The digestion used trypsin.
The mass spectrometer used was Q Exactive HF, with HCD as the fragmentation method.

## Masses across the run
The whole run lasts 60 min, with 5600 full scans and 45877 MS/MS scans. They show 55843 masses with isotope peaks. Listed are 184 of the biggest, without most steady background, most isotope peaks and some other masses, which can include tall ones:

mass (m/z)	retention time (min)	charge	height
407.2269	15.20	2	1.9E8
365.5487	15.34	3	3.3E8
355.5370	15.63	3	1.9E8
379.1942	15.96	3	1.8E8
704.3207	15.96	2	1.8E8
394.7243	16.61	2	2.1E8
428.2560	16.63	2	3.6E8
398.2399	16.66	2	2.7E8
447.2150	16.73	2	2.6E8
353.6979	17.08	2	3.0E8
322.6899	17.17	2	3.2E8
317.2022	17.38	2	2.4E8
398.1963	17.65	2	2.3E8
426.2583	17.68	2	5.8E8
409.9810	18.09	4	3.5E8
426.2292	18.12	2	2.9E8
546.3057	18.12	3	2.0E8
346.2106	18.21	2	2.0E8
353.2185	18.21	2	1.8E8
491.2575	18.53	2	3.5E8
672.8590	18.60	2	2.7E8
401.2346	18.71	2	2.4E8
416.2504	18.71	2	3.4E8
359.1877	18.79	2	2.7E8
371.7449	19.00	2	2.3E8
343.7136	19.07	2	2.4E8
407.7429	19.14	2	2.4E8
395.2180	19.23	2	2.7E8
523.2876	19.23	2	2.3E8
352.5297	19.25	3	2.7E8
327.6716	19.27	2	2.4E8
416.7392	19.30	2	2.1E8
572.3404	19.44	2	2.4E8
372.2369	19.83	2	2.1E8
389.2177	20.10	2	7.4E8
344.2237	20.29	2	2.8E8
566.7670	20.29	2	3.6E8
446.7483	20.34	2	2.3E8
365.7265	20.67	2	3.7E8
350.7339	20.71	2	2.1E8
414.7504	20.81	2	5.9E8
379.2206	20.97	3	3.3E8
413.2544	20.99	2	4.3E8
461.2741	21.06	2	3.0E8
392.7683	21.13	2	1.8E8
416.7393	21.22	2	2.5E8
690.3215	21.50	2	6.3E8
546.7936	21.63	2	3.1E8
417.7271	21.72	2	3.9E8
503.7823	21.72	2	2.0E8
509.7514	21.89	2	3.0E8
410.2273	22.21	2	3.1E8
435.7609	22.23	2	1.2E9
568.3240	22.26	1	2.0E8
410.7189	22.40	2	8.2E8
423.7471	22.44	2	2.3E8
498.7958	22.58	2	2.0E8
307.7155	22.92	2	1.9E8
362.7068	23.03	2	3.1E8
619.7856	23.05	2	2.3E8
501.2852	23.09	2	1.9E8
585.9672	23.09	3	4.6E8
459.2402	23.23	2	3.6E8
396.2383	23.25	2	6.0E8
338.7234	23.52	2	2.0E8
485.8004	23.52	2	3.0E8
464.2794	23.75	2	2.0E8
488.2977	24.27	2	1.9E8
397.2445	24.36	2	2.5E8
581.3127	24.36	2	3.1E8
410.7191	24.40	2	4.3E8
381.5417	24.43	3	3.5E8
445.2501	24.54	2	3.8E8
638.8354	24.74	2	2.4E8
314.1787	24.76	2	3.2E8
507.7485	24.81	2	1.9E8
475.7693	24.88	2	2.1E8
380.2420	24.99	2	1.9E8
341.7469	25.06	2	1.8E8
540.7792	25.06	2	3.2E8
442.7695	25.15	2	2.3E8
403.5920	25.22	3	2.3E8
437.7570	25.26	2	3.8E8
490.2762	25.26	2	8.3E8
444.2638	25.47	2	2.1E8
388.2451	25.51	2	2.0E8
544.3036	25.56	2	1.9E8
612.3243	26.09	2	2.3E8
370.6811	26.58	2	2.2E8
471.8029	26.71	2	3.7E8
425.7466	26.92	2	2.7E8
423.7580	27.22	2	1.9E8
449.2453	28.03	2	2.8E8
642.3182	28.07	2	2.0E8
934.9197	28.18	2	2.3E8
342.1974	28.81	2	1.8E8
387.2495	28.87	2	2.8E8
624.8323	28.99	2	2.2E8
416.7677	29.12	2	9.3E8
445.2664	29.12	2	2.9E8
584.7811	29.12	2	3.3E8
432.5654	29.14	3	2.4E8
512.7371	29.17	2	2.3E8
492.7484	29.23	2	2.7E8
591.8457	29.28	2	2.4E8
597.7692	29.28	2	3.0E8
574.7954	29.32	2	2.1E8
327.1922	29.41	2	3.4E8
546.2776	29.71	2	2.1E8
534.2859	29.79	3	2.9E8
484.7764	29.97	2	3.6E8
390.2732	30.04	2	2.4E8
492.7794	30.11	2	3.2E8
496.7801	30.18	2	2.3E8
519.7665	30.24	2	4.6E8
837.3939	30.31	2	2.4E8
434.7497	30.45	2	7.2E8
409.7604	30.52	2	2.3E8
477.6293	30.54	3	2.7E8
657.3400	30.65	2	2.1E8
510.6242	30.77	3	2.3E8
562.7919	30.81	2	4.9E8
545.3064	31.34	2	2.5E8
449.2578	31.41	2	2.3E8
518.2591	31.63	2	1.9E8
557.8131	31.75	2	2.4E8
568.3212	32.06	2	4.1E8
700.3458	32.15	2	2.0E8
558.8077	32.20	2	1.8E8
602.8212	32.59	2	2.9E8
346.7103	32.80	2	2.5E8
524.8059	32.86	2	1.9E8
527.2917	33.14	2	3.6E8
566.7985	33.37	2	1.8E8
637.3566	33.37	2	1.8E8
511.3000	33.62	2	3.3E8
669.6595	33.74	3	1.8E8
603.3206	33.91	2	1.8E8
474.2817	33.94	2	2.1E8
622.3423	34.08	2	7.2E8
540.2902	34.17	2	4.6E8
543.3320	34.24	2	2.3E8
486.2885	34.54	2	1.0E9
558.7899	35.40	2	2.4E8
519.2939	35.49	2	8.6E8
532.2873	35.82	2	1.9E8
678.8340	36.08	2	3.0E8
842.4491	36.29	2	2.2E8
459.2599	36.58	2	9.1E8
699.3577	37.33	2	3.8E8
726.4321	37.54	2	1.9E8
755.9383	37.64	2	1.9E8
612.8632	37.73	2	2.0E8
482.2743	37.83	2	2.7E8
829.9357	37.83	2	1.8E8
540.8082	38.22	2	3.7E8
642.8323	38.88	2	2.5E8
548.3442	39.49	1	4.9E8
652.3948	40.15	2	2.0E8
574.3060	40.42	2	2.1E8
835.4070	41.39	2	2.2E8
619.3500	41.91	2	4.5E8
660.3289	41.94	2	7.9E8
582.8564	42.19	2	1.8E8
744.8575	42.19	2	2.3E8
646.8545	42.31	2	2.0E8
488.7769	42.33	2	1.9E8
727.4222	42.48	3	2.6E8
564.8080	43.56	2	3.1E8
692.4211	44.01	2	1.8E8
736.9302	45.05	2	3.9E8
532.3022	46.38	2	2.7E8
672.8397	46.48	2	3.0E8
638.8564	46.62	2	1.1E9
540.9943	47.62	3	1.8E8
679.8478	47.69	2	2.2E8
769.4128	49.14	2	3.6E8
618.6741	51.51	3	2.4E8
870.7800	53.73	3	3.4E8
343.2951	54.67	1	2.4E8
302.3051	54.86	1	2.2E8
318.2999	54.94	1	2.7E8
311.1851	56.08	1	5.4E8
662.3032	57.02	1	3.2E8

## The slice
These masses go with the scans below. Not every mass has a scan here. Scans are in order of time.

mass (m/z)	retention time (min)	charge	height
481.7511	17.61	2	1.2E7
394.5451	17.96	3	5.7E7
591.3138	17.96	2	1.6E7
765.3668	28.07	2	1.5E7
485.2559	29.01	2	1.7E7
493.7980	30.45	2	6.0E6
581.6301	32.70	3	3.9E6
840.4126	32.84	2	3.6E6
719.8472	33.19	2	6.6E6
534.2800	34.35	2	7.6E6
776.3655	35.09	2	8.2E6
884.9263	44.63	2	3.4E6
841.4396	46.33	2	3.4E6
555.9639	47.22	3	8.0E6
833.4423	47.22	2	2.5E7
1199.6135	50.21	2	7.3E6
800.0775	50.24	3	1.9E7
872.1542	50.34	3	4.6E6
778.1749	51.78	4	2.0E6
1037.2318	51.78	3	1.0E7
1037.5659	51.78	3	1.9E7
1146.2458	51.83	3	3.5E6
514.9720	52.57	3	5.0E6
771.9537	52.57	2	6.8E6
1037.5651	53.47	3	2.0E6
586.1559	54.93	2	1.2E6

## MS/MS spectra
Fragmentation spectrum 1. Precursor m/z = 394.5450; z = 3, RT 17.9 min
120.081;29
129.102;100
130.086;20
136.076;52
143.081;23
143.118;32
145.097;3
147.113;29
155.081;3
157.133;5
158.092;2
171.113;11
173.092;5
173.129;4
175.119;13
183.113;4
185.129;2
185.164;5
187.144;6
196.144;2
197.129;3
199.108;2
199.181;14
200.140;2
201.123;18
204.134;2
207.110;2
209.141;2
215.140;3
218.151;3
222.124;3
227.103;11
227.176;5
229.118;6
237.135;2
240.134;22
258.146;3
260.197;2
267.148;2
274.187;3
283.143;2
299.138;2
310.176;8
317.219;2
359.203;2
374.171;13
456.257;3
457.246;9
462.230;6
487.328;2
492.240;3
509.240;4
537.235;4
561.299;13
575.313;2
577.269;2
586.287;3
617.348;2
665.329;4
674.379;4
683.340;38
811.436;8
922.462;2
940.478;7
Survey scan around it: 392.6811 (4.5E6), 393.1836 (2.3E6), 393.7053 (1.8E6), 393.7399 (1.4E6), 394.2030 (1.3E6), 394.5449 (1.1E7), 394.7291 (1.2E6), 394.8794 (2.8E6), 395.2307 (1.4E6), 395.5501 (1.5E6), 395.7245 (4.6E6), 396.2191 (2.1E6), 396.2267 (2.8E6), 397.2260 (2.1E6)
Ion assignments:
* 147.113 = y1
* 310.176 = y2
* 457.246 = y3
* 586.287 = y4
* 683.340 = y5
* 811.436 = y6
* 940.478 = y7
* 143.081 = b2
* 129.102 = y1-H2O
* 130.086 = y1-NH3
* 665.329 = y5-H2O
* 922.462 = y7-H2O
* 462.230 = y7-NH3++
* 374.171 = int. PEF
* 537.235 = int. PEFY
* 120.081 = immonium F
* 136.076 = immonium Y
Ranking:
  AAVEKPEFYK [high]

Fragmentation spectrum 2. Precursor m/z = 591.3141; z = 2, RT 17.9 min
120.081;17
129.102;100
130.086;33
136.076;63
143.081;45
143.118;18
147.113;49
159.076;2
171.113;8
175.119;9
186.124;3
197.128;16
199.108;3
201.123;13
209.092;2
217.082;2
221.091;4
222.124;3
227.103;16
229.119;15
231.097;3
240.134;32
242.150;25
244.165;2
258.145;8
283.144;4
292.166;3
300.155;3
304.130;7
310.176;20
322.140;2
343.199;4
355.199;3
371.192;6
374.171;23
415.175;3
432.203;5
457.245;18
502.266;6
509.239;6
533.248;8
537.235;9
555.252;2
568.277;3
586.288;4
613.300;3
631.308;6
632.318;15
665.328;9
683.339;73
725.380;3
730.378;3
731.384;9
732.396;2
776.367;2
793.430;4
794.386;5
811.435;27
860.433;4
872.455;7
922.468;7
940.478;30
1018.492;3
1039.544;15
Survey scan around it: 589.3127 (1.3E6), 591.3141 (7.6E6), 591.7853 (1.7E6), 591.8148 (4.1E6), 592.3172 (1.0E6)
Same neutral mass as scan 1, at another charge and at about the same time. The peaks in common include that scan's b2, y1, y2, y3, y4, y5, y6 and y7.
Ion assignments:
* 147.113 = y1
* 310.176 = y2
* 457.245 = y3
* 586.288 = y4
* 683.339 = y5
* 811.435 = y6
* 940.478 = y7
* 1039.544 = y8
* 143.081 = b2
* 242.150 = b3
* 371.192 = b4
* 725.380 = b7
* 872.455 = b8
* 129.102 = y1-H2O
* 130.086 = y1-NH3
* 292.166 = y2-H2O
* 568.277 = y4-H2O
* 665.328 = y5-H2O
* 793.430 = y6-H2O
* 922.468 = y7-H2O
* 1018.492 = b9-NH3
* 343.199 = a4
* 143.118 = int. AV-CO
* 171.113 = int. AV
* 199.108 = int. PE-CO
* 201.123 = int. VE-CO
* 209.092 = int. PE-H2O
* 227.103 = int. PE
* 229.119 = int. VE
* 240.134 = int. EK-H2O
* 258.145 = int. EK
* 300.155 = int. AVE
* 355.199 = int. EKP
* 374.171 = int. PEF
* 502.266 = int. KPEF
* 537.235 = int. PEFY
* 120.081 = immonium F
* 136.076 = immonium Y
Ranking:
  AAVEKPEFYK [high]

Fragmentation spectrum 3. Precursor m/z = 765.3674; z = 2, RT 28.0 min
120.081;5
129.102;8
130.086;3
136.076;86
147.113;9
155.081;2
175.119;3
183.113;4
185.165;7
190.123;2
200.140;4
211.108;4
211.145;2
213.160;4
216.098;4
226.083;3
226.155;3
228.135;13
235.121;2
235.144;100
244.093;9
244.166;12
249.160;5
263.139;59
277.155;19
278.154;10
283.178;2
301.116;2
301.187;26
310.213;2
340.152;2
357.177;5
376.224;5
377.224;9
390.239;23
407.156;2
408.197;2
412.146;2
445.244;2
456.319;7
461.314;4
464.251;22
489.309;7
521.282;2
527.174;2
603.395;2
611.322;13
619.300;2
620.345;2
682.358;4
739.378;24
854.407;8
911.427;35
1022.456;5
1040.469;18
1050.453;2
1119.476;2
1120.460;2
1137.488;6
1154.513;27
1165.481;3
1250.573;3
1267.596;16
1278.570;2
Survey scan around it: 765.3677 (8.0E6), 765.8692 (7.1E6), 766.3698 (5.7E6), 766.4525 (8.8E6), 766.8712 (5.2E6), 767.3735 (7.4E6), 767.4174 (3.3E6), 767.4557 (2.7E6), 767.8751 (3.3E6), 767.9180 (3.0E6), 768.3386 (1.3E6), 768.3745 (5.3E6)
Ion assignments:
* 147.113 = y1
* 244.166 = y2
* 301.187 = y3
* 464.251 = y4
* 611.322 = y5
* 682.358 = y6
* 739.378 = y7
* 854.407 = y8
* 911.427 = y9
* 1040.469 = y10
* 1154.513 = y11
* 1267.596 = y12
* 263.139 = b2
* 376.224 = b3
* 129.102 = y1-H2O
* 130.086 = y1-NH3
* 226.155 = y2-H2O
* 283.178 = y3-H2O
* 1022.456 = y10-H2O
* 1137.488 = y11-NH3
* 1250.573 = y12-NH3
* 235.144 = a2
* 155.081 = int. GP
* 185.165 = int. VI-CO
* 200.140 = int. IN-CO
* 213.160 = int. VI
* 216.098 = int. NE-CO
* 226.083 = int. NE-H2O
* 228.135 = int. IN
* 244.093 = int. NE
* 301.116 = int. NEG
* 357.177 = int. INE
* 120.081 = immonium F
* 136.076 = immonium Y
Ranking:
  YVINEGDGAFYGPK [high]

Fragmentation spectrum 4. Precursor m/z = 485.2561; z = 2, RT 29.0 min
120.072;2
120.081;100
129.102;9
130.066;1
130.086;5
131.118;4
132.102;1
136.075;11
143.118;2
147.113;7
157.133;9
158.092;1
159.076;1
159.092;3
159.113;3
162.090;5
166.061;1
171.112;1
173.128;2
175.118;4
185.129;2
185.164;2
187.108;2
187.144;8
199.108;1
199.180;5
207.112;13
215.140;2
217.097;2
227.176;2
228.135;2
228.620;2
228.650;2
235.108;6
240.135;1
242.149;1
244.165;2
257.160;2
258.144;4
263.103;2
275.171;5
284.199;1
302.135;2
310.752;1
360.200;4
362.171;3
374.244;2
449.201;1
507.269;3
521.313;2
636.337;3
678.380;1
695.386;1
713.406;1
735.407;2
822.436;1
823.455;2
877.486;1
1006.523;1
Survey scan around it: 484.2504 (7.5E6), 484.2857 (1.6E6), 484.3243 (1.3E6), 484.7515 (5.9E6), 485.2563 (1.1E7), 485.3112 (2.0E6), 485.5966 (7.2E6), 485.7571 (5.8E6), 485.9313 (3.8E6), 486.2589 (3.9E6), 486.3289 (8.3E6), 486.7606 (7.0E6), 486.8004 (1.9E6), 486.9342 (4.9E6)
Ion assignments:
* 147.113 = y1
* 275.171 = y2
* 374.244 = y3
* 521.313 = y4
* 636.337 = y5
* 735.407 = y6
* 822.436 = y7
* 235.108 = b2
* 449.201 = b4
* 129.102 = y1-H2O
* 130.086 = y1-NH3
* 257.160 = y2-H2O
* 258.144 = y2-NH3
* 217.097 = b2-H2O
* 207.112 = a2
* 159.113 = int. SV-CO
* 187.108 = int. SV
* 228.135 = int. VQ
* 263.103 = int. DF
* 302.135 = int. SVD
* 362.171 = int. VDF
* 120.081 = immonium F
Ranking:
  FSVDFVQK [high]

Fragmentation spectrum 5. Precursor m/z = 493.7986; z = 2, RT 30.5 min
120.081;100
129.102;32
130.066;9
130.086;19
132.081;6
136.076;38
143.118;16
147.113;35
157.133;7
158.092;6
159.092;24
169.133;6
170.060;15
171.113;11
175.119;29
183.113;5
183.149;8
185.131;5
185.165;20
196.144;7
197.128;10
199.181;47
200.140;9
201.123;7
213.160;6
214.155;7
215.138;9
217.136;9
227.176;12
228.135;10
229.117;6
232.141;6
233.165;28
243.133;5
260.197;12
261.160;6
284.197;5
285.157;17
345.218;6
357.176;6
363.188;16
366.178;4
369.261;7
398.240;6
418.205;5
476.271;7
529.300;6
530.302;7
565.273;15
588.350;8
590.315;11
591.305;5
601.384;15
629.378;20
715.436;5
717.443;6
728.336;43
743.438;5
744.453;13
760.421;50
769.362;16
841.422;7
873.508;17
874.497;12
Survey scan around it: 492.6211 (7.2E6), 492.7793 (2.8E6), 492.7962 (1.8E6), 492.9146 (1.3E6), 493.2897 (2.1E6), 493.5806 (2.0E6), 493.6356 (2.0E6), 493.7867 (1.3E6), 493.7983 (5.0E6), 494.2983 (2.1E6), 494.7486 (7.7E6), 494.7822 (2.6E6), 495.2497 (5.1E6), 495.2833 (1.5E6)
Ion assignments:
* 147.113 = y1
* 363.188 = y3
* 476.271 = y4
* 590.315 = y5
* 760.421 = y7
* 873.508 = y8
* 227.176 = b2
* 284.197 = b3
* 129.102 = y1-H2O
* 130.086 = y1-NH3
* 199.181 = a2
* 285.157 = int. GIN
* 398.240 = int. LGIN
Ranking:
  ILGINISEK [high]

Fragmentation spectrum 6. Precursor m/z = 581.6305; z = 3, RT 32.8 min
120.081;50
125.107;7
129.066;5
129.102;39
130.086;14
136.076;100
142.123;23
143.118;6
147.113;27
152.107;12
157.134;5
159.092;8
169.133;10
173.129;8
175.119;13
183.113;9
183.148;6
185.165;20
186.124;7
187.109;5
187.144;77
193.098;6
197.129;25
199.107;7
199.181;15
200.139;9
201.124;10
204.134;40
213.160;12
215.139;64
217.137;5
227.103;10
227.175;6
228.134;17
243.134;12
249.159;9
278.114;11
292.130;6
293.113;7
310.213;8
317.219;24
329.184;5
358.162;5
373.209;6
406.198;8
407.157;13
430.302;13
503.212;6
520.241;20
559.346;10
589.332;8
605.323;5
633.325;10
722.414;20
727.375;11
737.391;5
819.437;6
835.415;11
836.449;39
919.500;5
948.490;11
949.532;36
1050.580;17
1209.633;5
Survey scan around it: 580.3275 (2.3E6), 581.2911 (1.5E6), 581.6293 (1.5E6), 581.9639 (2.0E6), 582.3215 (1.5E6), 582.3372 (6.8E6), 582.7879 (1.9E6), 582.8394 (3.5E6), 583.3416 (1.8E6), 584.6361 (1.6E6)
Ion assignments:
* 147.113 = y1
* 373.209 = y3
* 187.109 = y3++
* 737.391 = y6
* 1209.633 = y10
* 605.323 = y10++
* 129.066 = b2
* 292.130 = b3
* 129.102 = y1-H2O
* 130.086 = y1-NH3
* 406.198 = int. YLE
* 120.081 = immonium F
* 136.076 = immonium Y
Ranking:
  AGYLEPEVFHLNPEK [fairly high]
Further peaks fit a co-eluting peptide: LTLNYEIIGK [z=2] - y2 204.134, b2 215.139, y3 317.219, y4 430.302, y5 559.346, y6 722.414, y7 836.449, y8 949.532, y9 1050.580

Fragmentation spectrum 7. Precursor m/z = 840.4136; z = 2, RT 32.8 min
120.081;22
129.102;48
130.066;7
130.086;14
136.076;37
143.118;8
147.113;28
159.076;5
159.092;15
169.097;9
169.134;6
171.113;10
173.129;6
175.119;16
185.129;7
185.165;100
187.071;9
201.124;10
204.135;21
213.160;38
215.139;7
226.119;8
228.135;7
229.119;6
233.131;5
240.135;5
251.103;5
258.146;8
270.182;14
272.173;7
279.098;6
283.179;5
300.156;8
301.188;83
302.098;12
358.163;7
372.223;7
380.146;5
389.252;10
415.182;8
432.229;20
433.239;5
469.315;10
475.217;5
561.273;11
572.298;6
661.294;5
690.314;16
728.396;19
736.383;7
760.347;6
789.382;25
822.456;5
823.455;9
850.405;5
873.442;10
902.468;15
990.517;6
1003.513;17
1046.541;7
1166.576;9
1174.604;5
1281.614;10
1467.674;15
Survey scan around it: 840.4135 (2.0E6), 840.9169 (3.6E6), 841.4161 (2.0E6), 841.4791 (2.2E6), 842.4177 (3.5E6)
Ion assignments:
* 147.113 = y1
* 204.135 = y2
* 301.188 = y3
* 432.229 = y4
* 561.273 = y5
* 690.314 = y6
* 789.382 = y7
* 902.468 = y8
* 1003.513 = y9
* 1166.576 = y10
* 1281.614 = y11
* 1467.674 = y13
* 213.160 = b2
* 270.182 = b3
* 990.517 = b9
* 129.102 = y1-H2O
* 130.086 = y1-NH3
* 283.179 = y3-H2O
* 760.347 = b7-H2O
* 873.442 = b8-H2O
* 185.165 = a2
* 143.118 = int. LG-CO
* 159.076 = int. GE-CO
* 171.113 = int. LG
* 187.071 = int. GE
* 201.124 = int. VE-CO
* 215.139 = int. TI
* 229.119 = int. VE
* 251.103 = int. DY-CO
* 279.098 = int. DY
* 300.156 = int. LGE
* 302.098 = int. GED
* 358.163 = int. VEE
* 380.146 = int. DYT
* 415.182 = int. LGED
* 136.076 = immonium Y
Ranking:
  VLGEDYTIVEEMPGK [high]

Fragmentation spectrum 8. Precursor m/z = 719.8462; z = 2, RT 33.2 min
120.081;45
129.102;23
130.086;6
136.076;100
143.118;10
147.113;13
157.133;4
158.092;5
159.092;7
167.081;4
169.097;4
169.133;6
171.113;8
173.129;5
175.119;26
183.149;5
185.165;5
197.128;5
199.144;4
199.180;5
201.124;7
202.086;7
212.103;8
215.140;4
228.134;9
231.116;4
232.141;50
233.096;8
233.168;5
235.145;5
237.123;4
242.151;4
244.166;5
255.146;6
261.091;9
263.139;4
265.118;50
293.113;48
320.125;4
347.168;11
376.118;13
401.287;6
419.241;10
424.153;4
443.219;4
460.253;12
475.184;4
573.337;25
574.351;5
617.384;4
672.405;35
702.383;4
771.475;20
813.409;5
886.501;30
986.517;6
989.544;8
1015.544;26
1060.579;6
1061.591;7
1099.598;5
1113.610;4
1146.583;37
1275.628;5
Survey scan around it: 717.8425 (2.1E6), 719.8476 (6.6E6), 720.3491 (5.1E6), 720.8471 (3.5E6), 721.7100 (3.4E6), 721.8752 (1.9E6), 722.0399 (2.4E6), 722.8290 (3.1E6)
Ion assignments:
* 175.119 = y1
* 232.141 = y2
* 347.168 = y3
* 771.475 = y7
* 886.501 = y8
* 1015.544 = y9
* 1146.583 = y10
* 1275.628 = y11
* 293.113 = b2
* 424.153 = b3
* 158.092 = y1-NH3
* 265.118 = a2
* 233.096 = int. EM-CO
* 261.091 = int. EM
* 376.118 = int. MED
* 136.076 = immonium Y
Ranking:
  YEMEDIVIVDGR [fairly high]

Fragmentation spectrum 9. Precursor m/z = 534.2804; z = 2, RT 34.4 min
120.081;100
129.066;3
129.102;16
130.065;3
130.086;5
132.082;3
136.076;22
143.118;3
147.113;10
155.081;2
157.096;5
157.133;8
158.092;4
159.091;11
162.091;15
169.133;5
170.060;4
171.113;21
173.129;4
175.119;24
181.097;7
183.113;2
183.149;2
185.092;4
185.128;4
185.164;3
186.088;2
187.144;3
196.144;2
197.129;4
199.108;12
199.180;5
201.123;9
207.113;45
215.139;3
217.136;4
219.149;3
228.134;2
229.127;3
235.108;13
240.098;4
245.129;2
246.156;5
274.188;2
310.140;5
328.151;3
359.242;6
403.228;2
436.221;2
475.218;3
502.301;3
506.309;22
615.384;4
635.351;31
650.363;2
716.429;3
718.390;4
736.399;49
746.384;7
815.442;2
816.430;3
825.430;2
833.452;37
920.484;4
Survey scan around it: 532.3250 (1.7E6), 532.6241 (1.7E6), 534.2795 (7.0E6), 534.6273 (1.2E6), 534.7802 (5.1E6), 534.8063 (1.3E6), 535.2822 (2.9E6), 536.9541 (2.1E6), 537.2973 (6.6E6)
Ion assignments:
* 175.119 = y1
* 246.156 = y2
* 359.242 = y3
* 506.309 = y4
* 635.351 = y5
* 736.399 = y6
* 833.452 = y7
* 920.484 = y8
* 235.108 = b2
* 158.092 = y1-NH3
* 229.127 = y2-NH3
* 718.390 = y6-H2O
* 815.442 = y7-H2O
* 816.430 = y7-NH3
* 207.113 = a2
* 157.096 = int. SP-CO
* 157.133 = int. LA-CO
* 171.113 = int. PT-CO
* 181.097 = int. PT-H2O
* 185.092 = int. SP
* 185.128 = int. LA
* 199.108 = int. PT
* 310.140 = int. PTE-H2O
* 328.151 = int. PTE
* 475.218 = int. PTEF
* 120.081 = immonium F
Ranking:
  FSPTEFLAR [high]

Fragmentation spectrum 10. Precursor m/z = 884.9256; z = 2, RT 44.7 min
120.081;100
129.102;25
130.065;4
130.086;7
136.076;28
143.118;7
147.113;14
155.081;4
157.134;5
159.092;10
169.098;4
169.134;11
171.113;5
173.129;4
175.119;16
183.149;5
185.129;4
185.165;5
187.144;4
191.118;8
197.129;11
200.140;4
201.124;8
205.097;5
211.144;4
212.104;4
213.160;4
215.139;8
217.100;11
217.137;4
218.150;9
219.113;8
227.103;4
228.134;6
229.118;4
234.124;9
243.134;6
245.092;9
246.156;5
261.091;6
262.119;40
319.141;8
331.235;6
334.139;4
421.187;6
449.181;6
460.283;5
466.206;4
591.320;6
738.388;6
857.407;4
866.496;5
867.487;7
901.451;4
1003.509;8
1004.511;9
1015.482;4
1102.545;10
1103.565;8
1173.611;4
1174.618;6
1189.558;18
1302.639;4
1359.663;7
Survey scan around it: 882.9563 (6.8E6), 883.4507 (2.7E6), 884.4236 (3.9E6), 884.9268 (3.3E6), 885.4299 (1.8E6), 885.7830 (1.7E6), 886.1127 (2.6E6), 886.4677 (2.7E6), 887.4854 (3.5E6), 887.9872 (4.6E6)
Ion assignments:
* 147.113 = y1
* 218.150 = y2
* 331.235 = y3
* 591.320 = y5
* 738.388 = y6
* 901.451 = y7
* 1189.558 = y10
* 1302.639 = y11
* 1359.663 = y12
* 262.119 = b2
* 466.206 = b4
* 129.102 = y1-H2O
* 130.086 = y1-NH3
* 200.140 = y2-H2O
* 201.124 = y2-NH3
* 245.092 = b2-NH3
* 449.181 = b4-NH3
* 234.124 = a2
* 143.118 = int. GI-CO
* 157.134 = int. IA-CO
* 171.113 = int. GI
* 185.129 = int. IA
* 205.097 = int. FG
* 215.139 = int. EI-CO
* 243.134 = int. EI
* 261.091 = int. ME
* 319.141 = int. NFG
* 120.081 = immonium F
* 136.076 = immonium Y
Ranking:
  FNFGISSNYFMEIAK via the M+1 peak [high]

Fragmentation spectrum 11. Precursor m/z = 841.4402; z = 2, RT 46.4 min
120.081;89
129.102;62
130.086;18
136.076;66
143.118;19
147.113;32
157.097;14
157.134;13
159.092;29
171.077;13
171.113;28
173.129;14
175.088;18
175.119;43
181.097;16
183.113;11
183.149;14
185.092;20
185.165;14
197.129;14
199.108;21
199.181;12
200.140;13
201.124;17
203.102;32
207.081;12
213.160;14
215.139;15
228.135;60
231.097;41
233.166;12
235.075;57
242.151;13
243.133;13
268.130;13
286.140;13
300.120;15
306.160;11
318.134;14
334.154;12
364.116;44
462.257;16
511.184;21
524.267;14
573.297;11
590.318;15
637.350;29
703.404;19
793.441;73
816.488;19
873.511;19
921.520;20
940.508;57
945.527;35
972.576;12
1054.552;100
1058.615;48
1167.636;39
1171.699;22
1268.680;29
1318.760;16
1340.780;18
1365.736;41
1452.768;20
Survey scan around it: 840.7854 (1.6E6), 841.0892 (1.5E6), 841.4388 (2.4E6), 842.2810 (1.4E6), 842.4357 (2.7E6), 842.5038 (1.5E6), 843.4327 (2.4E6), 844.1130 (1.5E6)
Ion assignments:
* 147.113 = y1
* 462.257 = y4
* 590.318 = y5
* 703.404 = y6
* 816.488 = y7
* 945.527 = y8
* 1058.615 = y9
* 1171.699 = y10
* 1318.760 = y11
* 235.075 = b2
* 364.116 = b3
* 511.184 = b4
* 129.102 = y1-H2O
* 130.086 = y1-NH3
* 573.297 = y5-NH3
* 171.077 = b2-CH4SO
* 300.120 = b3-CH4SO
* 207.081 = a2
* 120.081 = immonium F
Ranking:
  M(ox)SEFIIELLQSEVK [high]

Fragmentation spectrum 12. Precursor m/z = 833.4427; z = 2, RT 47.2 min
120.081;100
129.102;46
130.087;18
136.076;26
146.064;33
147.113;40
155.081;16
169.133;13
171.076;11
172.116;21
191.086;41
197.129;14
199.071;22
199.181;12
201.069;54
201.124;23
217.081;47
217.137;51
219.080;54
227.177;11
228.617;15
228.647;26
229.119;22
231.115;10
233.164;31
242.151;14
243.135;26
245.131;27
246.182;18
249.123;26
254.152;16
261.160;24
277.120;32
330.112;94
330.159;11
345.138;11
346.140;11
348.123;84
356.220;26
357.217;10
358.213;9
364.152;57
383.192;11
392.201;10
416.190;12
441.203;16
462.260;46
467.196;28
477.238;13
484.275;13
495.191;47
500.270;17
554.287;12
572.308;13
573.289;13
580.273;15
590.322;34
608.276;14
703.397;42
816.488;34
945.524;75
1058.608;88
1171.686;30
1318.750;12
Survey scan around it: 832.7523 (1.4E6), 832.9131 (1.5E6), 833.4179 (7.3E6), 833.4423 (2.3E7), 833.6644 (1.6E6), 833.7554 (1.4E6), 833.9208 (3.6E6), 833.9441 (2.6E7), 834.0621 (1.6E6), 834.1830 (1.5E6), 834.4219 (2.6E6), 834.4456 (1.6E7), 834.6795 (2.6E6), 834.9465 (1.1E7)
Relative to scan 11, this peptide measures about 16.00 Da lighter. Recurring here: scan 11's y4, y5, y6, y7, y8, y9, y10 and y11. Moved by the same mass: scan 11's b2 to 219.080, b3 to 348.123, b4 to 495.191.
Ion assignments:
* 147.113 = y1
* 246.182 = y2
* 462.260 = y4
* 590.322 = y5
* 703.397 = y6
* 816.488 = y7
* 945.524 = y8
* 1058.608 = y9
* 1171.686 = y10
* 1318.750 = y11
* 219.080 = b2
* 348.123 = b3
* 495.191 = b4
* 608.276 = b5
* 129.102 = y1-H2O
* 130.087 = y1-NH3
* 357.217 = y3-H2O
* 572.308 = y5-H2O
* 573.289 = y5-NH3
* 201.069 = b2-H2O
* 330.112 = b3-H2O
* 191.086 = a2
* 467.196 = a4
* 199.071 = int. SE-H2O
* 199.181 = int. II-CO
* 201.124 = int. EV-CO
* 217.081 = int. SE
* 227.177 = int. II
* 229.119 = int. EV
* 233.164 = int. FI-CO
* 242.151 = int. LQ
* 243.135 = int. IE
* 249.123 = int. EF-CO
* 261.160 = int. FI
* 277.120 = int. EF
* 345.138 = int. QSE
* 346.140 = int. SEF-H2O
* 356.220 = int. IIE
* 364.152 = int. SEF
* 477.238 = int. SEFI
* 484.275 = int. ELLQ
* 120.081 = immonium F
Ranking:
  MSEFIIELLQSEVK [high]

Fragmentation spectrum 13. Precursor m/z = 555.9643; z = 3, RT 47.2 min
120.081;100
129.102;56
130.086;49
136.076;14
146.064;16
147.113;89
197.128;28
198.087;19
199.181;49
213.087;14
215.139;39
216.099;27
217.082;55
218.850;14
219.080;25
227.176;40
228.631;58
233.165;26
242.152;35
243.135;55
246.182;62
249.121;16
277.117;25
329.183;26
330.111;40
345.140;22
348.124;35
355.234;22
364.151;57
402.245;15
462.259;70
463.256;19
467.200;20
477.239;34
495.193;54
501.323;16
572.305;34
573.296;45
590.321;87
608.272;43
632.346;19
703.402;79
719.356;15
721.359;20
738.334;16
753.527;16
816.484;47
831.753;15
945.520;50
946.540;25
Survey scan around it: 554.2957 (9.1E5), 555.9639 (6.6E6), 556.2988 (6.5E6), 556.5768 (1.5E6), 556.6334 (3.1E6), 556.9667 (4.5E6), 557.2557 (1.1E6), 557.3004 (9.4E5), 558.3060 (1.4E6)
Same neutral mass as scan 12, at another charge and at about the same time. Recurring here: scan 12's b5, y1, y2, y4, y5, y6, y7 and y8.
Ion assignments:
* 147.113 = y1
* 246.182 = y2
* 462.259 = y4
* 590.321 = y5
* 703.402 = y6
* 816.484 = y7
* 945.520 = y8
* 219.080 = b2
* 348.124 = b3
* 495.193 = b4
* 608.272 = b5
* 721.359 = b6
* 129.102 = y1-H2O
* 130.086 = y1-NH3
* 572.305 = y5-H2O
* 573.296 = y5-NH3
* 330.111 = b3-H2O
* 467.200 = a4
* 198.087 = int. QS-H2O
* 199.181 = int. II-CO
* 215.139 = int. IE-CO
* 216.099 = int. QS
* 217.082 = int. SE
* 227.176 = int. II
* 242.152 = int. LQ
* 243.135 = int. IE
* 277.117 = int. EF
* 329.183 = int. LQS
* 345.140 = int. QSE
* 355.234 = int. LLQ
* 364.151 = int. SEF
* 477.239 = int. SEFI
* 120.081 = immonium F
Ranking:
  MSEFIIELLQSEVK [high]

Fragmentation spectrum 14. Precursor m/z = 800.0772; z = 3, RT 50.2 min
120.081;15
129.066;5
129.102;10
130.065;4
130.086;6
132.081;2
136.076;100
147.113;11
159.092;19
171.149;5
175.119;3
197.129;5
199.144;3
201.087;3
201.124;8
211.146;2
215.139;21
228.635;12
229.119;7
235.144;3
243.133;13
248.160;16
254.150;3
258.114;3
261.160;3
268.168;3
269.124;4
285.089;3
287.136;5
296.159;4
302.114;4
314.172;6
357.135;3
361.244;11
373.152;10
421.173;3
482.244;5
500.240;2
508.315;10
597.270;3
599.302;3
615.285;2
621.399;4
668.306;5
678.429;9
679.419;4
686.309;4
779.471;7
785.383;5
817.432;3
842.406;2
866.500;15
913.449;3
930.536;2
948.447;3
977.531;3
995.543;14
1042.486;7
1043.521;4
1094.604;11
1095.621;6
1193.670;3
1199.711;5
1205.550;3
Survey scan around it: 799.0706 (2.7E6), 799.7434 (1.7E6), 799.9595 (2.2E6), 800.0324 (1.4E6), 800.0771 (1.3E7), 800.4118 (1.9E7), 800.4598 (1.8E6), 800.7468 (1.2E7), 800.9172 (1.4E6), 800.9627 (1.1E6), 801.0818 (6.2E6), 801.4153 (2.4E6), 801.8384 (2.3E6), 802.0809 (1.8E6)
Ion assignments:
* 147.113 = y1
* 248.160 = y2
* 361.244 = y3
* 508.315 = y4
* 621.399 = y5
* 678.429 = y6
* 779.471 = y7
* 866.500 = y8
* 995.543 = y9
* 1094.604 = y10
* 1193.670 = y11
* 243.133 = b2
* 314.172 = b3
* 615.285 = b5
* 686.309 = b6
* 785.383 = b7
* 842.406 = b8
* 913.449 = b9
* 1042.486 = b10
* 1205.550 = b11
* 129.102 = y1-H2O
* 130.086 = y1-NH3
* 977.531 = y9-H2O
* 296.159 = b3-H2O
* 482.244 = b4-H2O
* 597.270 = b5-H2O
* 668.306 = b6-H2O
* 215.139 = a2
* 129.066 = int. GA
* 171.149 = int. VV-CO
* 199.144 = int. VV
* 201.087 = int. AE
* 201.124 = int. VE-CO
* 229.119 = int. VE
* 261.160 = int. LF
* 302.114 = int. WD
* 373.152 = int. AWD
* 421.173 = int. GAEY
* 120.081 = immonium F
* 136.076 = immonium Y
* 159.092 = immonium W
Ranking:
  ELAWDAVGAEYVVESTGLFLTK [high]

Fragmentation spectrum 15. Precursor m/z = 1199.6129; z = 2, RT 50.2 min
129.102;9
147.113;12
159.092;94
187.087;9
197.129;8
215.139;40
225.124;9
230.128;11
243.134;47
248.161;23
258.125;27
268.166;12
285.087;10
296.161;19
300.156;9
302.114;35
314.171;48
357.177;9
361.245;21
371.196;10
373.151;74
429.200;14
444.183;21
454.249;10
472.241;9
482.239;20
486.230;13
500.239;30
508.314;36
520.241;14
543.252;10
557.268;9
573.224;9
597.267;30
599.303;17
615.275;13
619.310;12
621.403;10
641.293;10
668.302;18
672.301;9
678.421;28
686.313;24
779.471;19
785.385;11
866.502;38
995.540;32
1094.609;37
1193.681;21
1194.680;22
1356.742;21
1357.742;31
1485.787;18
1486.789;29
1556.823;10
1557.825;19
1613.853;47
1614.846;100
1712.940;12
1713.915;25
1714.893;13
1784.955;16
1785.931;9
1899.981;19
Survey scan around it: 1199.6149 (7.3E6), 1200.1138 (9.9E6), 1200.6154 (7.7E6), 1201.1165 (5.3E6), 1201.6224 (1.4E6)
Same neutral mass as scan 14, at another charge and at about the same time. The peaks in common include that scan's y4, y5, y6, y7, y8, y9, y10 and y11.
Ion assignments:
* 147.113 = y1
* 248.161 = y2
* 361.245 = y3
* 508.314 = y4
* 621.403 = y5
* 678.421 = y6
* 779.471 = y7
* 866.502 = y8
* 995.540 = y9
* 1094.609 = y10
* 1193.681 = y11
* 1356.742 = y12
* 1485.787 = y13
* 1556.823 = y14
* 1613.853 = y15
* 243.134 = b2
* 314.171 = b3
* 615.275 = b5
* 686.313 = b6
* 785.385 = b7
* 129.102 = y1-H2O
* 225.124 = b2-H2O
* 296.161 = b3-H2O
* 482.239 = b4-H2O
* 597.267 = b5-H2O
* 668.302 = b6-H2O
* 215.139 = a2
* 230.128 = int. AW-CO
* 258.125 = int. AW
* 302.114 = int. WD
* 357.177 = int. VGAE
* 373.151 = int. AWD
* 159.092 = immonium W
* 1194.680 = y11 M+1
* 1357.742 = y12 M+1
* 1486.789 = y13 M+1
* 1557.825 = y14 M+1
Ranking:
  ELAWDAVGAEYVVESTGLFLTK [high]

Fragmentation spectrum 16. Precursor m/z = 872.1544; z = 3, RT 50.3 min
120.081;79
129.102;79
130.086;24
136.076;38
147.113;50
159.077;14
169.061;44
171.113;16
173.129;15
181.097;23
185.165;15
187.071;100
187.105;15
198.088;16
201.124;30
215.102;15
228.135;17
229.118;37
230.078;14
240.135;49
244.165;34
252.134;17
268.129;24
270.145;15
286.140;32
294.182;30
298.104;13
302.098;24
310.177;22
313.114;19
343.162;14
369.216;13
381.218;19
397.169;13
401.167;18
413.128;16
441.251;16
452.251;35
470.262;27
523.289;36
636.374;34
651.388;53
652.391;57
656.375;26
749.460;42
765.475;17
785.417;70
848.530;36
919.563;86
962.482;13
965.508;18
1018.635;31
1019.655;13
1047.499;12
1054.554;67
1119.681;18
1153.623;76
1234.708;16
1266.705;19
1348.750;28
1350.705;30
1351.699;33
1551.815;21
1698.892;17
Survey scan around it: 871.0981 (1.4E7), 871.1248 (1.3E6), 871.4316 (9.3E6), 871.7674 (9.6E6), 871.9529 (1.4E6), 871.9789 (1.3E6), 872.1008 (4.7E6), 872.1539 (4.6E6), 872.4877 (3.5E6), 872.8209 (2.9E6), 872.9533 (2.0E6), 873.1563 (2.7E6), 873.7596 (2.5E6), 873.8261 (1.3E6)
Ion assignments:
* 147.113 = y1
* 310.177 = y2
* 381.218 = y3
* 452.251 = y4
* 523.289 = y5
* 636.374 = y6
* 749.460 = y7
* 848.530 = y8
* 919.563 = y9
* 1018.635 = y10
* 1119.681 = y11
* 1234.708 = y12
* 1348.750 = y13
* 656.375 = b6
* 785.417 = b7
* 1054.554 = b10
* 1153.623 = b11
* 1266.705 = b12
* 129.102 = y1-H2O
* 130.086 = y1-NH3
* 965.508 = b9-H2O
* 171.113 = int. AV
* 173.129 = int. LS-CO
* 201.124 = int. LS
* 228.135 = int. NL
* 229.118 = int. VE
* 230.078 = int. ND
* 252.134 = int. PTA-H2O
* 270.145 = int. PTA
* 343.162 = int. NVE
* 369.216 = int. PTAV
* 136.076 = immonium Y
Ranking:
  KNLSNVEPTAVINDTVAVLLAAAYK [high]

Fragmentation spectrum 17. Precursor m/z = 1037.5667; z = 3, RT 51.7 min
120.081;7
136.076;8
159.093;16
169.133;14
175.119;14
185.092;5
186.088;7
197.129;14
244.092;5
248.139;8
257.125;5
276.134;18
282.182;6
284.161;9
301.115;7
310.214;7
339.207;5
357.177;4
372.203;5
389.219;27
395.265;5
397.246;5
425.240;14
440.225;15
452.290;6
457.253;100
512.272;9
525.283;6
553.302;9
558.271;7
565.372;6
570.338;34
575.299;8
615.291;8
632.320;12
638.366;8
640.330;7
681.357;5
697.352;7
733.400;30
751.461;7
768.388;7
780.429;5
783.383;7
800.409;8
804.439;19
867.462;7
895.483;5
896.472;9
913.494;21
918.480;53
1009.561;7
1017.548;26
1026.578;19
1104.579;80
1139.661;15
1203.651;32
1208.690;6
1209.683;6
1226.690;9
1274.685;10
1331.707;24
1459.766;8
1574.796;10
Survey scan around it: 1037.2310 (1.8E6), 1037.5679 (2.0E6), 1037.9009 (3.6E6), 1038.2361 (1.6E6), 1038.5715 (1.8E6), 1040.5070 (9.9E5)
Ion assignments:
* 175.119 = y1
* 457.253 = y4
* 570.338 = y5
* 733.400 = y6
* 804.439 = y7
* 918.480 = y8
* 1017.548 = y9
* 1104.579 = y10
* 1203.651 = y11
* 1274.685 = y12
* 1331.707 = y13
* 1459.766 = y14
* 1574.796 = y15
* 276.134 = b2
* 389.219 = b3
* 575.299 = b4
* 632.320 = b5
* 800.409 = b7
* 913.494 = b8
* 1026.578 = b9
* 1139.661 = b10
* 1226.690 = b11
* 440.225 = y4-NH3
* 558.271 = b4-NH3
* 615.291 = b5-NH3
* 783.383 = b7-NH3
* 895.483 = b8-H2O
* 896.472 = b8-NH3
* 1208.690 = b11-H2O
* 248.139 = a2
* 169.133 = int. PV-CO
* 185.092 = int. SP
* 186.088 = int. QG
* 197.129 = int. PV
* 244.092 = int. DQ
* 257.125 = int. QGA
* 282.182 = int. PAL
* 284.161 = int. SPV
* 301.115 = int. DQG
* 310.214 = int. PVL
* 357.177 = int. LDQ
* 395.265 = int. PALL
* 397.246 = int. ISPV
* 425.240 = int. PVLD
* 553.302 = int. PVLDQ
* 120.081 = immonium F
* 136.076 = immonium Y
* 159.093 = immonium W
* 1209.683 = b11-H2O M+1
Ranking:
  QFLWGPALLISPVLDQGAVSVNAYLPNAR via the M+1 peak [high]

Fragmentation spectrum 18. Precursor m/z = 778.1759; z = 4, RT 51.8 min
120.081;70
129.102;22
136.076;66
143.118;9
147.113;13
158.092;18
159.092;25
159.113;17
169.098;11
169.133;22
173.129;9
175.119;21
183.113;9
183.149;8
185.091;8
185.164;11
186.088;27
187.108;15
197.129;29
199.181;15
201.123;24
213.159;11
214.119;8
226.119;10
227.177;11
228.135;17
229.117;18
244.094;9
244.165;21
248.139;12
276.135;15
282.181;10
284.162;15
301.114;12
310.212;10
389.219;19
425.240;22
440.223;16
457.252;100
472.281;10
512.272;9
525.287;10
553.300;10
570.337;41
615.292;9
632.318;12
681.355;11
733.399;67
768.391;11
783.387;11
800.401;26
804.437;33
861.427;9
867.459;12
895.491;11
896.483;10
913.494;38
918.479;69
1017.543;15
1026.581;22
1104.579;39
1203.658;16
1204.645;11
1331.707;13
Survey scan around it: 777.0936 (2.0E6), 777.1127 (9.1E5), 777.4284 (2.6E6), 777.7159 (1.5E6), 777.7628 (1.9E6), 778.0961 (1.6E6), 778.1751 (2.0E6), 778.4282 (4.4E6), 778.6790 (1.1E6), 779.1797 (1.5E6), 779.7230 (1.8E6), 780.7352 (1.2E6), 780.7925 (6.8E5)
Ion assignments:
* 175.119 = y1
* 457.252 = y4
* 570.337 = y5
* 733.399 = y6
* 804.437 = y7
* 918.479 = y8
* 1017.543 = y9
* 1104.579 = y10
* 1203.658 = y11
* 1331.707 = y13
* 276.135 = b2
* 389.219 = b3
* 632.318 = b5
* 913.494 = b8
* 1026.581 = b9
* 158.092 = y1-NH3
* 440.223 = y4-NH3
* 615.292 = b5-NH3
* 783.387 = b7-NH3
* 895.491 = b8-H2O
* 248.139 = a2
* 159.113 = int. VS-CO
* 169.098 = int. PA
* 169.133 = int. PV-CO
* 173.129 = int. IS-CO
* 183.113 = int. IS-H2O
* 185.091 = int. SP
* 185.164 = int. VL-CO
* 186.088 = int. QG
* 187.108 = int. VS
* 197.129 = int. PV
* 199.181 = int. LL-CO
* 201.123 = int. IS
* 213.159 = int. VL
* 214.119 = int. VN
* 226.119 = int. GPA
* 227.177 = int. LL
* 228.135 = int. GAV
* 229.117 = int. LD
* 244.094 = int. DQ
* 282.181 = int. PAL
* 284.162 = int. SPV
* 301.114 = int. DQG
* 310.212 = int. PVL
* 425.240 = int. PVLD
* 553.300 = int. PVLDQ
* 120.081 = immonium F
* 136.076 = immonium Y
* 159.092 = immonium W
Ranking:
  QFLWGPALLISPVLDQGAVSVNAYLPNAR [high]

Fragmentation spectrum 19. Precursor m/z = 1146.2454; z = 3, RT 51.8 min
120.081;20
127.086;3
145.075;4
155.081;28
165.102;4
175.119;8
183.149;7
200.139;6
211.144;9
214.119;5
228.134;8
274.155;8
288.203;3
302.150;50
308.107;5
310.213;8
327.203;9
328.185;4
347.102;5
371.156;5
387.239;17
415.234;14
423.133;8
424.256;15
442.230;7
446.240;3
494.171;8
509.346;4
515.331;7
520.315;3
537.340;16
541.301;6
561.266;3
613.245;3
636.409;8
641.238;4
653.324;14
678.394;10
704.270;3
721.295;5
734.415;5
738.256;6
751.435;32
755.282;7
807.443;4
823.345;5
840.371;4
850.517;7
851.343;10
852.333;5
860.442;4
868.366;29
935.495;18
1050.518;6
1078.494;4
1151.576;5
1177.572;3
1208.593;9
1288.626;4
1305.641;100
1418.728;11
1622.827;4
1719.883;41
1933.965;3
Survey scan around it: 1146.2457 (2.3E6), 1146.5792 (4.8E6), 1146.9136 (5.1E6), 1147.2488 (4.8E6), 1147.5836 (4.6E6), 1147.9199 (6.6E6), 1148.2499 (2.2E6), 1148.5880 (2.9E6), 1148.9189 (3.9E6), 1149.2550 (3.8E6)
Ion assignments:
* 175.119 = y1
* 288.203 = y2
* 515.331 = y5
* 678.394 = y6
* 807.443 = y7
* 935.495 = y8
* 1050.518 = y9
* 1151.576 = y10
* 1208.593 = y11
* 1305.641 = y12
* 653.324 = y12++
* 1418.728 = y13
* 1622.827 = y15
* 1719.883 = y16
* 860.442 = y16++
* 1933.965 = y18
* 308.107 = b2
* 423.133 = b3
* 494.171 = b4
* 641.238 = b5
* 755.282 = b6
* 868.366 = b7
* 1078.494 = b9
* 1177.572 = b10
* 1288.626 = y12-NH3
* 738.256 = b6-NH3
* 851.343 = b7-NH3
* 613.245 = a5
* 840.371 = a7
* 127.086 = int. PG-CO
* 155.081 = int. PG
* 183.149 = int. IP-CO
* 200.139 = int. NI-CO
* 211.144 = int. IP
* 214.119 = int. VN
* 228.134 = int. NI
* 302.150 = int. PGF
* 310.213 = int. PIV
* 327.203 = int. IVN
* 328.185 = int. LVD
* 347.102 = int. C(cam)DA
* 371.156 = int. PGTD
* 415.234 = int. PGFL
* 424.256 = int. PIVN
* 442.230 = int. NLVD
* 446.240 = int. AFNI
* 537.340 = int. PIVNL
* 636.409 = int. PIVNLV
* 120.081 = immonium F
Ranking:
  FC(cam)DAFNIPIVNLVDVPGFLPGTDQEYGGIIR [high]

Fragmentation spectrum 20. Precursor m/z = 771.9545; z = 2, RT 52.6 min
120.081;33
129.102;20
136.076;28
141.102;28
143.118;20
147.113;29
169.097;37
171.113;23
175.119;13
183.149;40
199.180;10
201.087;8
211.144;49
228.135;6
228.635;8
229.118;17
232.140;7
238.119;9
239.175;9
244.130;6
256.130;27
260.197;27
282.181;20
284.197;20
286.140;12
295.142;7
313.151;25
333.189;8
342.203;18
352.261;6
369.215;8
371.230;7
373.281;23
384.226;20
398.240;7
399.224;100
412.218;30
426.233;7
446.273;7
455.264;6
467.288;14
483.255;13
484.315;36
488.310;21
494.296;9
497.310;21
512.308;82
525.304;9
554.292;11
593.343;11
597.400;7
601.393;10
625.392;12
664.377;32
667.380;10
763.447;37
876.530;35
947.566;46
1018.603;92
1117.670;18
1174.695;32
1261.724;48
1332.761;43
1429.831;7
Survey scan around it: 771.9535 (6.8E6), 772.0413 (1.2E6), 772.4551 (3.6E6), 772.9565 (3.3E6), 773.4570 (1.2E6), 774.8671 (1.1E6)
Ion assignments:
* 175.119 = y1
* 232.140 = y2
* 333.189 = y3
* 446.273 = y4
* 593.343 = y5
* 664.377 = y6
* 763.447 = y7
* 876.530 = y8
* 947.566 = y9
* 1018.603 = y10
* 1117.670 = y11
* 1174.695 = y12
* 1261.724 = y13
* 1332.761 = y14
* 1429.831 = y15
* 211.144 = b2
* 282.181 = b3
* 369.215 = b4
* 426.233 = b5
* 525.304 = b6
* 667.380 = b8
* 183.149 = a2
* 398.240 = a5
* 497.310 = a6
* 141.102 = int. PA-CO
* 143.118 = int. VA-CO
* 169.097 = int. PA
* 171.113 = int. VA
* 228.135 = int. GVA
* 238.119 = int. PAS-H2O
* 244.130 = int. SGV
* 256.130 = int. PAS
* 284.197 = int. ALV
* 313.151 = int. PASG
* 412.218 = int. PASGV
* 483.255 = int. PASGVA
* 120.081 = immonium F
Ranking:
  LPASGVAALVAFLTGR [high]

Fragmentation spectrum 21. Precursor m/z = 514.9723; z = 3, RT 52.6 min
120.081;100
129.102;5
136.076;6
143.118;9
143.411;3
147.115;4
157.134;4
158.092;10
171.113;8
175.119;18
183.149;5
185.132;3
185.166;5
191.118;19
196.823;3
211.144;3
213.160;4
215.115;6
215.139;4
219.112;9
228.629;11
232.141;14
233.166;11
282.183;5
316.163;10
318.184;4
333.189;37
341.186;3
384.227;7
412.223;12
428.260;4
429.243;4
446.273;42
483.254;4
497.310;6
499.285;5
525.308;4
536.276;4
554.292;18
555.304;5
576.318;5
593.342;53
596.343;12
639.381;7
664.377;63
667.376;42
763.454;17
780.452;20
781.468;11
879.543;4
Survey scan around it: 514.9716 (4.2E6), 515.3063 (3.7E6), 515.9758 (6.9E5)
The same neutral mass as scan 20, at another charge and at about the same time. Shared peaks include scan 20's b8, y1, y2, y3, y4, y5, y6 and y7.
Ion assignments:
* 175.119 = y1
* 232.141 = y2
* 333.189 = y3
* 446.273 = y4
* 593.342 = y5
* 664.377 = y6
* 763.454 = y7
* 211.144 = b2
* 282.183 = b3
* 525.308 = b6
* 596.343 = b7
* 667.376 = b8
* 780.452 = b9
* 879.543 = b10
* 158.092 = y1-NH3
* 215.115 = y2-NH3
* 316.163 = y3-NH3
* 428.260 = y4-H2O
* 429.243 = y4-NH3
* 576.318 = y5-NH3
* 183.149 = a2
* 497.310 = a6
* 639.381 = a8
* 143.118 = int. VA-CO
* 171.113 = int. VA
* 185.166 = int. LV-CO
* 191.118 = int. AF-CO
* 213.160 = int. LV
* 215.139 = int. LT
* 219.112 = int. AF
* 318.184 = int. VAF
* 412.223 = int. PASGV
* 483.254 = int. PASGVA
* 120.081 = immonium F
Ranking:
  LPASGVAALVAFLTGR [high]

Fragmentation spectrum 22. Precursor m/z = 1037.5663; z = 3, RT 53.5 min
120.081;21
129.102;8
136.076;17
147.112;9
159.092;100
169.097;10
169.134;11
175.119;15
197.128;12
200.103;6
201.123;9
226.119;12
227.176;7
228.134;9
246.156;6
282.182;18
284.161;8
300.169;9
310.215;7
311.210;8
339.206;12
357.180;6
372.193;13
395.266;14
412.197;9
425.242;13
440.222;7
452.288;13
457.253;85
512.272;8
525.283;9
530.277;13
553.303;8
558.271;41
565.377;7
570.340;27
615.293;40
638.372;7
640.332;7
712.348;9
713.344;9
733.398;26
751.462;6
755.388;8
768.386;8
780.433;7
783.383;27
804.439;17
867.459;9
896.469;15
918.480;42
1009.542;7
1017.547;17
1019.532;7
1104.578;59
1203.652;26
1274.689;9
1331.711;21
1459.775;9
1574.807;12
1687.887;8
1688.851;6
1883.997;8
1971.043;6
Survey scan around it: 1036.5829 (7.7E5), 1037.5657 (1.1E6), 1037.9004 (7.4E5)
Ion assignments:
* 175.119 = y1
* 246.156 = y2
* 457.253 = y4
* 570.340 = y5
* 733.398 = y6
* 804.439 = y7
* 918.480 = y8
* 1017.547 = y9
* 1104.578 = y10
* 1203.652 = y11
* 1274.689 = y12
* 1331.711 = y13
* 1459.775 = y14
* 1574.807 = y15
* 1687.887 = y16
* 1883.997 = y18
* 1971.043 = y19
* 440.222 = y4-NH3
* 553.303 = y5-NH3
* 372.193 = b3-NH3
* 558.271 = b4-NH3
* 615.293 = b5-NH3
* 712.348 = b6-NH3
* 783.383 = b7-NH3
* 896.469 = b8-NH3
* 1009.542 = b9-NH3
* 169.097 = int. PA
* 169.134 = int. PV-CO
* 197.128 = int. PV
* 201.123 = int. IS
* 226.119 = int. GPA
* 227.176 = int. LL
* 228.134 = int. GAV
* 282.182 = int. PAL
* 284.161 = int. SPV
* 300.169 = int. LW
* 310.215 = int. PVL
* 339.206 = int. GPAL
* 357.180 = int. LDQ
* 395.266 = int. PALL
* 412.197 = int. WGPA
* 425.242 = int. PVLD
* 120.081 = immonium F
* 136.076 = immonium Y
* 159.092 = immonium W
Ranking:
  QFLWGPALLISPVLDQGAVSVNAYLPNAR via the M+1 peak [fairly high]

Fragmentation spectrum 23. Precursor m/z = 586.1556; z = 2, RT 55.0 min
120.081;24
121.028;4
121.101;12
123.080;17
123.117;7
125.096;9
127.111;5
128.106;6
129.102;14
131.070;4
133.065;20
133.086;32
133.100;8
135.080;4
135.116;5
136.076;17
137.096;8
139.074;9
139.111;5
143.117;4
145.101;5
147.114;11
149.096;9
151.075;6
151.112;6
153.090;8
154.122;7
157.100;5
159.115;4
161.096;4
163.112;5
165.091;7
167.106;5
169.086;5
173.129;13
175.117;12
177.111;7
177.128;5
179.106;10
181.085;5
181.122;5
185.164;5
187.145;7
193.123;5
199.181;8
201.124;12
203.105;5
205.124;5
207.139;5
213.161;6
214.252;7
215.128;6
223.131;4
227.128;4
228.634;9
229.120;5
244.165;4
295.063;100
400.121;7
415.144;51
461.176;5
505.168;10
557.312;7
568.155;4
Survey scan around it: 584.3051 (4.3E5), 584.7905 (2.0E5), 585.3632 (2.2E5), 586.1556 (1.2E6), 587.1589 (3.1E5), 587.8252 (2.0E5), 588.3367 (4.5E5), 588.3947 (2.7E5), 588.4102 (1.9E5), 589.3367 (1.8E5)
Ion assignments: nothing assigned
Ranking: no reliable match

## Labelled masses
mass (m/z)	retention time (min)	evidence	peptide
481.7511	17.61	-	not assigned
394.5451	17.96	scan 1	AAVEKPEFYK
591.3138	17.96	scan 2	AAVEKPEFYK
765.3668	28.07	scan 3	YVINEGDGAFYGPK
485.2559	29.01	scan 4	FSVDFVQK
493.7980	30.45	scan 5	ILGINISEK
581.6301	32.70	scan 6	AGYLEPEVFHLNPEK
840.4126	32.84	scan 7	VLGEDYTIVEEMPGK
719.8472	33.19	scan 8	YEMEDIVIVDGR
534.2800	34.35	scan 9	FSPTEFLAR
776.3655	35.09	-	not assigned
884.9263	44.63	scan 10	FNFGISSNYFMEIAK via the M+1 peak
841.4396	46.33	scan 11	M(ox)SEFIIELLQSEVK
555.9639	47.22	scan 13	MSEFIIELLQSEVK
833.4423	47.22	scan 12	MSEFIIELLQSEVK
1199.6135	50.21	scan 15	ELAWDAVGAEYVVESTGLFLTK
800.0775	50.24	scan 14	ELAWDAVGAEYVVESTGLFLTK
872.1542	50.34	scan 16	KNLSNVEPTAVINDTVAVLLAAAYK
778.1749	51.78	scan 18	QFLWGPALLISPVLDQGAVSVNAYLPNAR
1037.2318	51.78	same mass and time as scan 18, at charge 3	QFLWGPALLISPVLDQGAVSVNAYLPNAR
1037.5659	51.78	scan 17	QFLWGPALLISPVLDQGAVSVNAYLPNAR via the M+1 peak
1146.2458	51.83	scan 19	FC(cam)DAFNIPIVNLVDVPGFLPGTDQEYGGIIR
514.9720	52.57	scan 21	LPASGVAALVAFLTGR
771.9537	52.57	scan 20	LPASGVAALVAFLTGR
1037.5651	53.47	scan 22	QFLWGPALLISPVLDQGAVSVNAYLPNAR via the M+1 peak
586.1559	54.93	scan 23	not assigned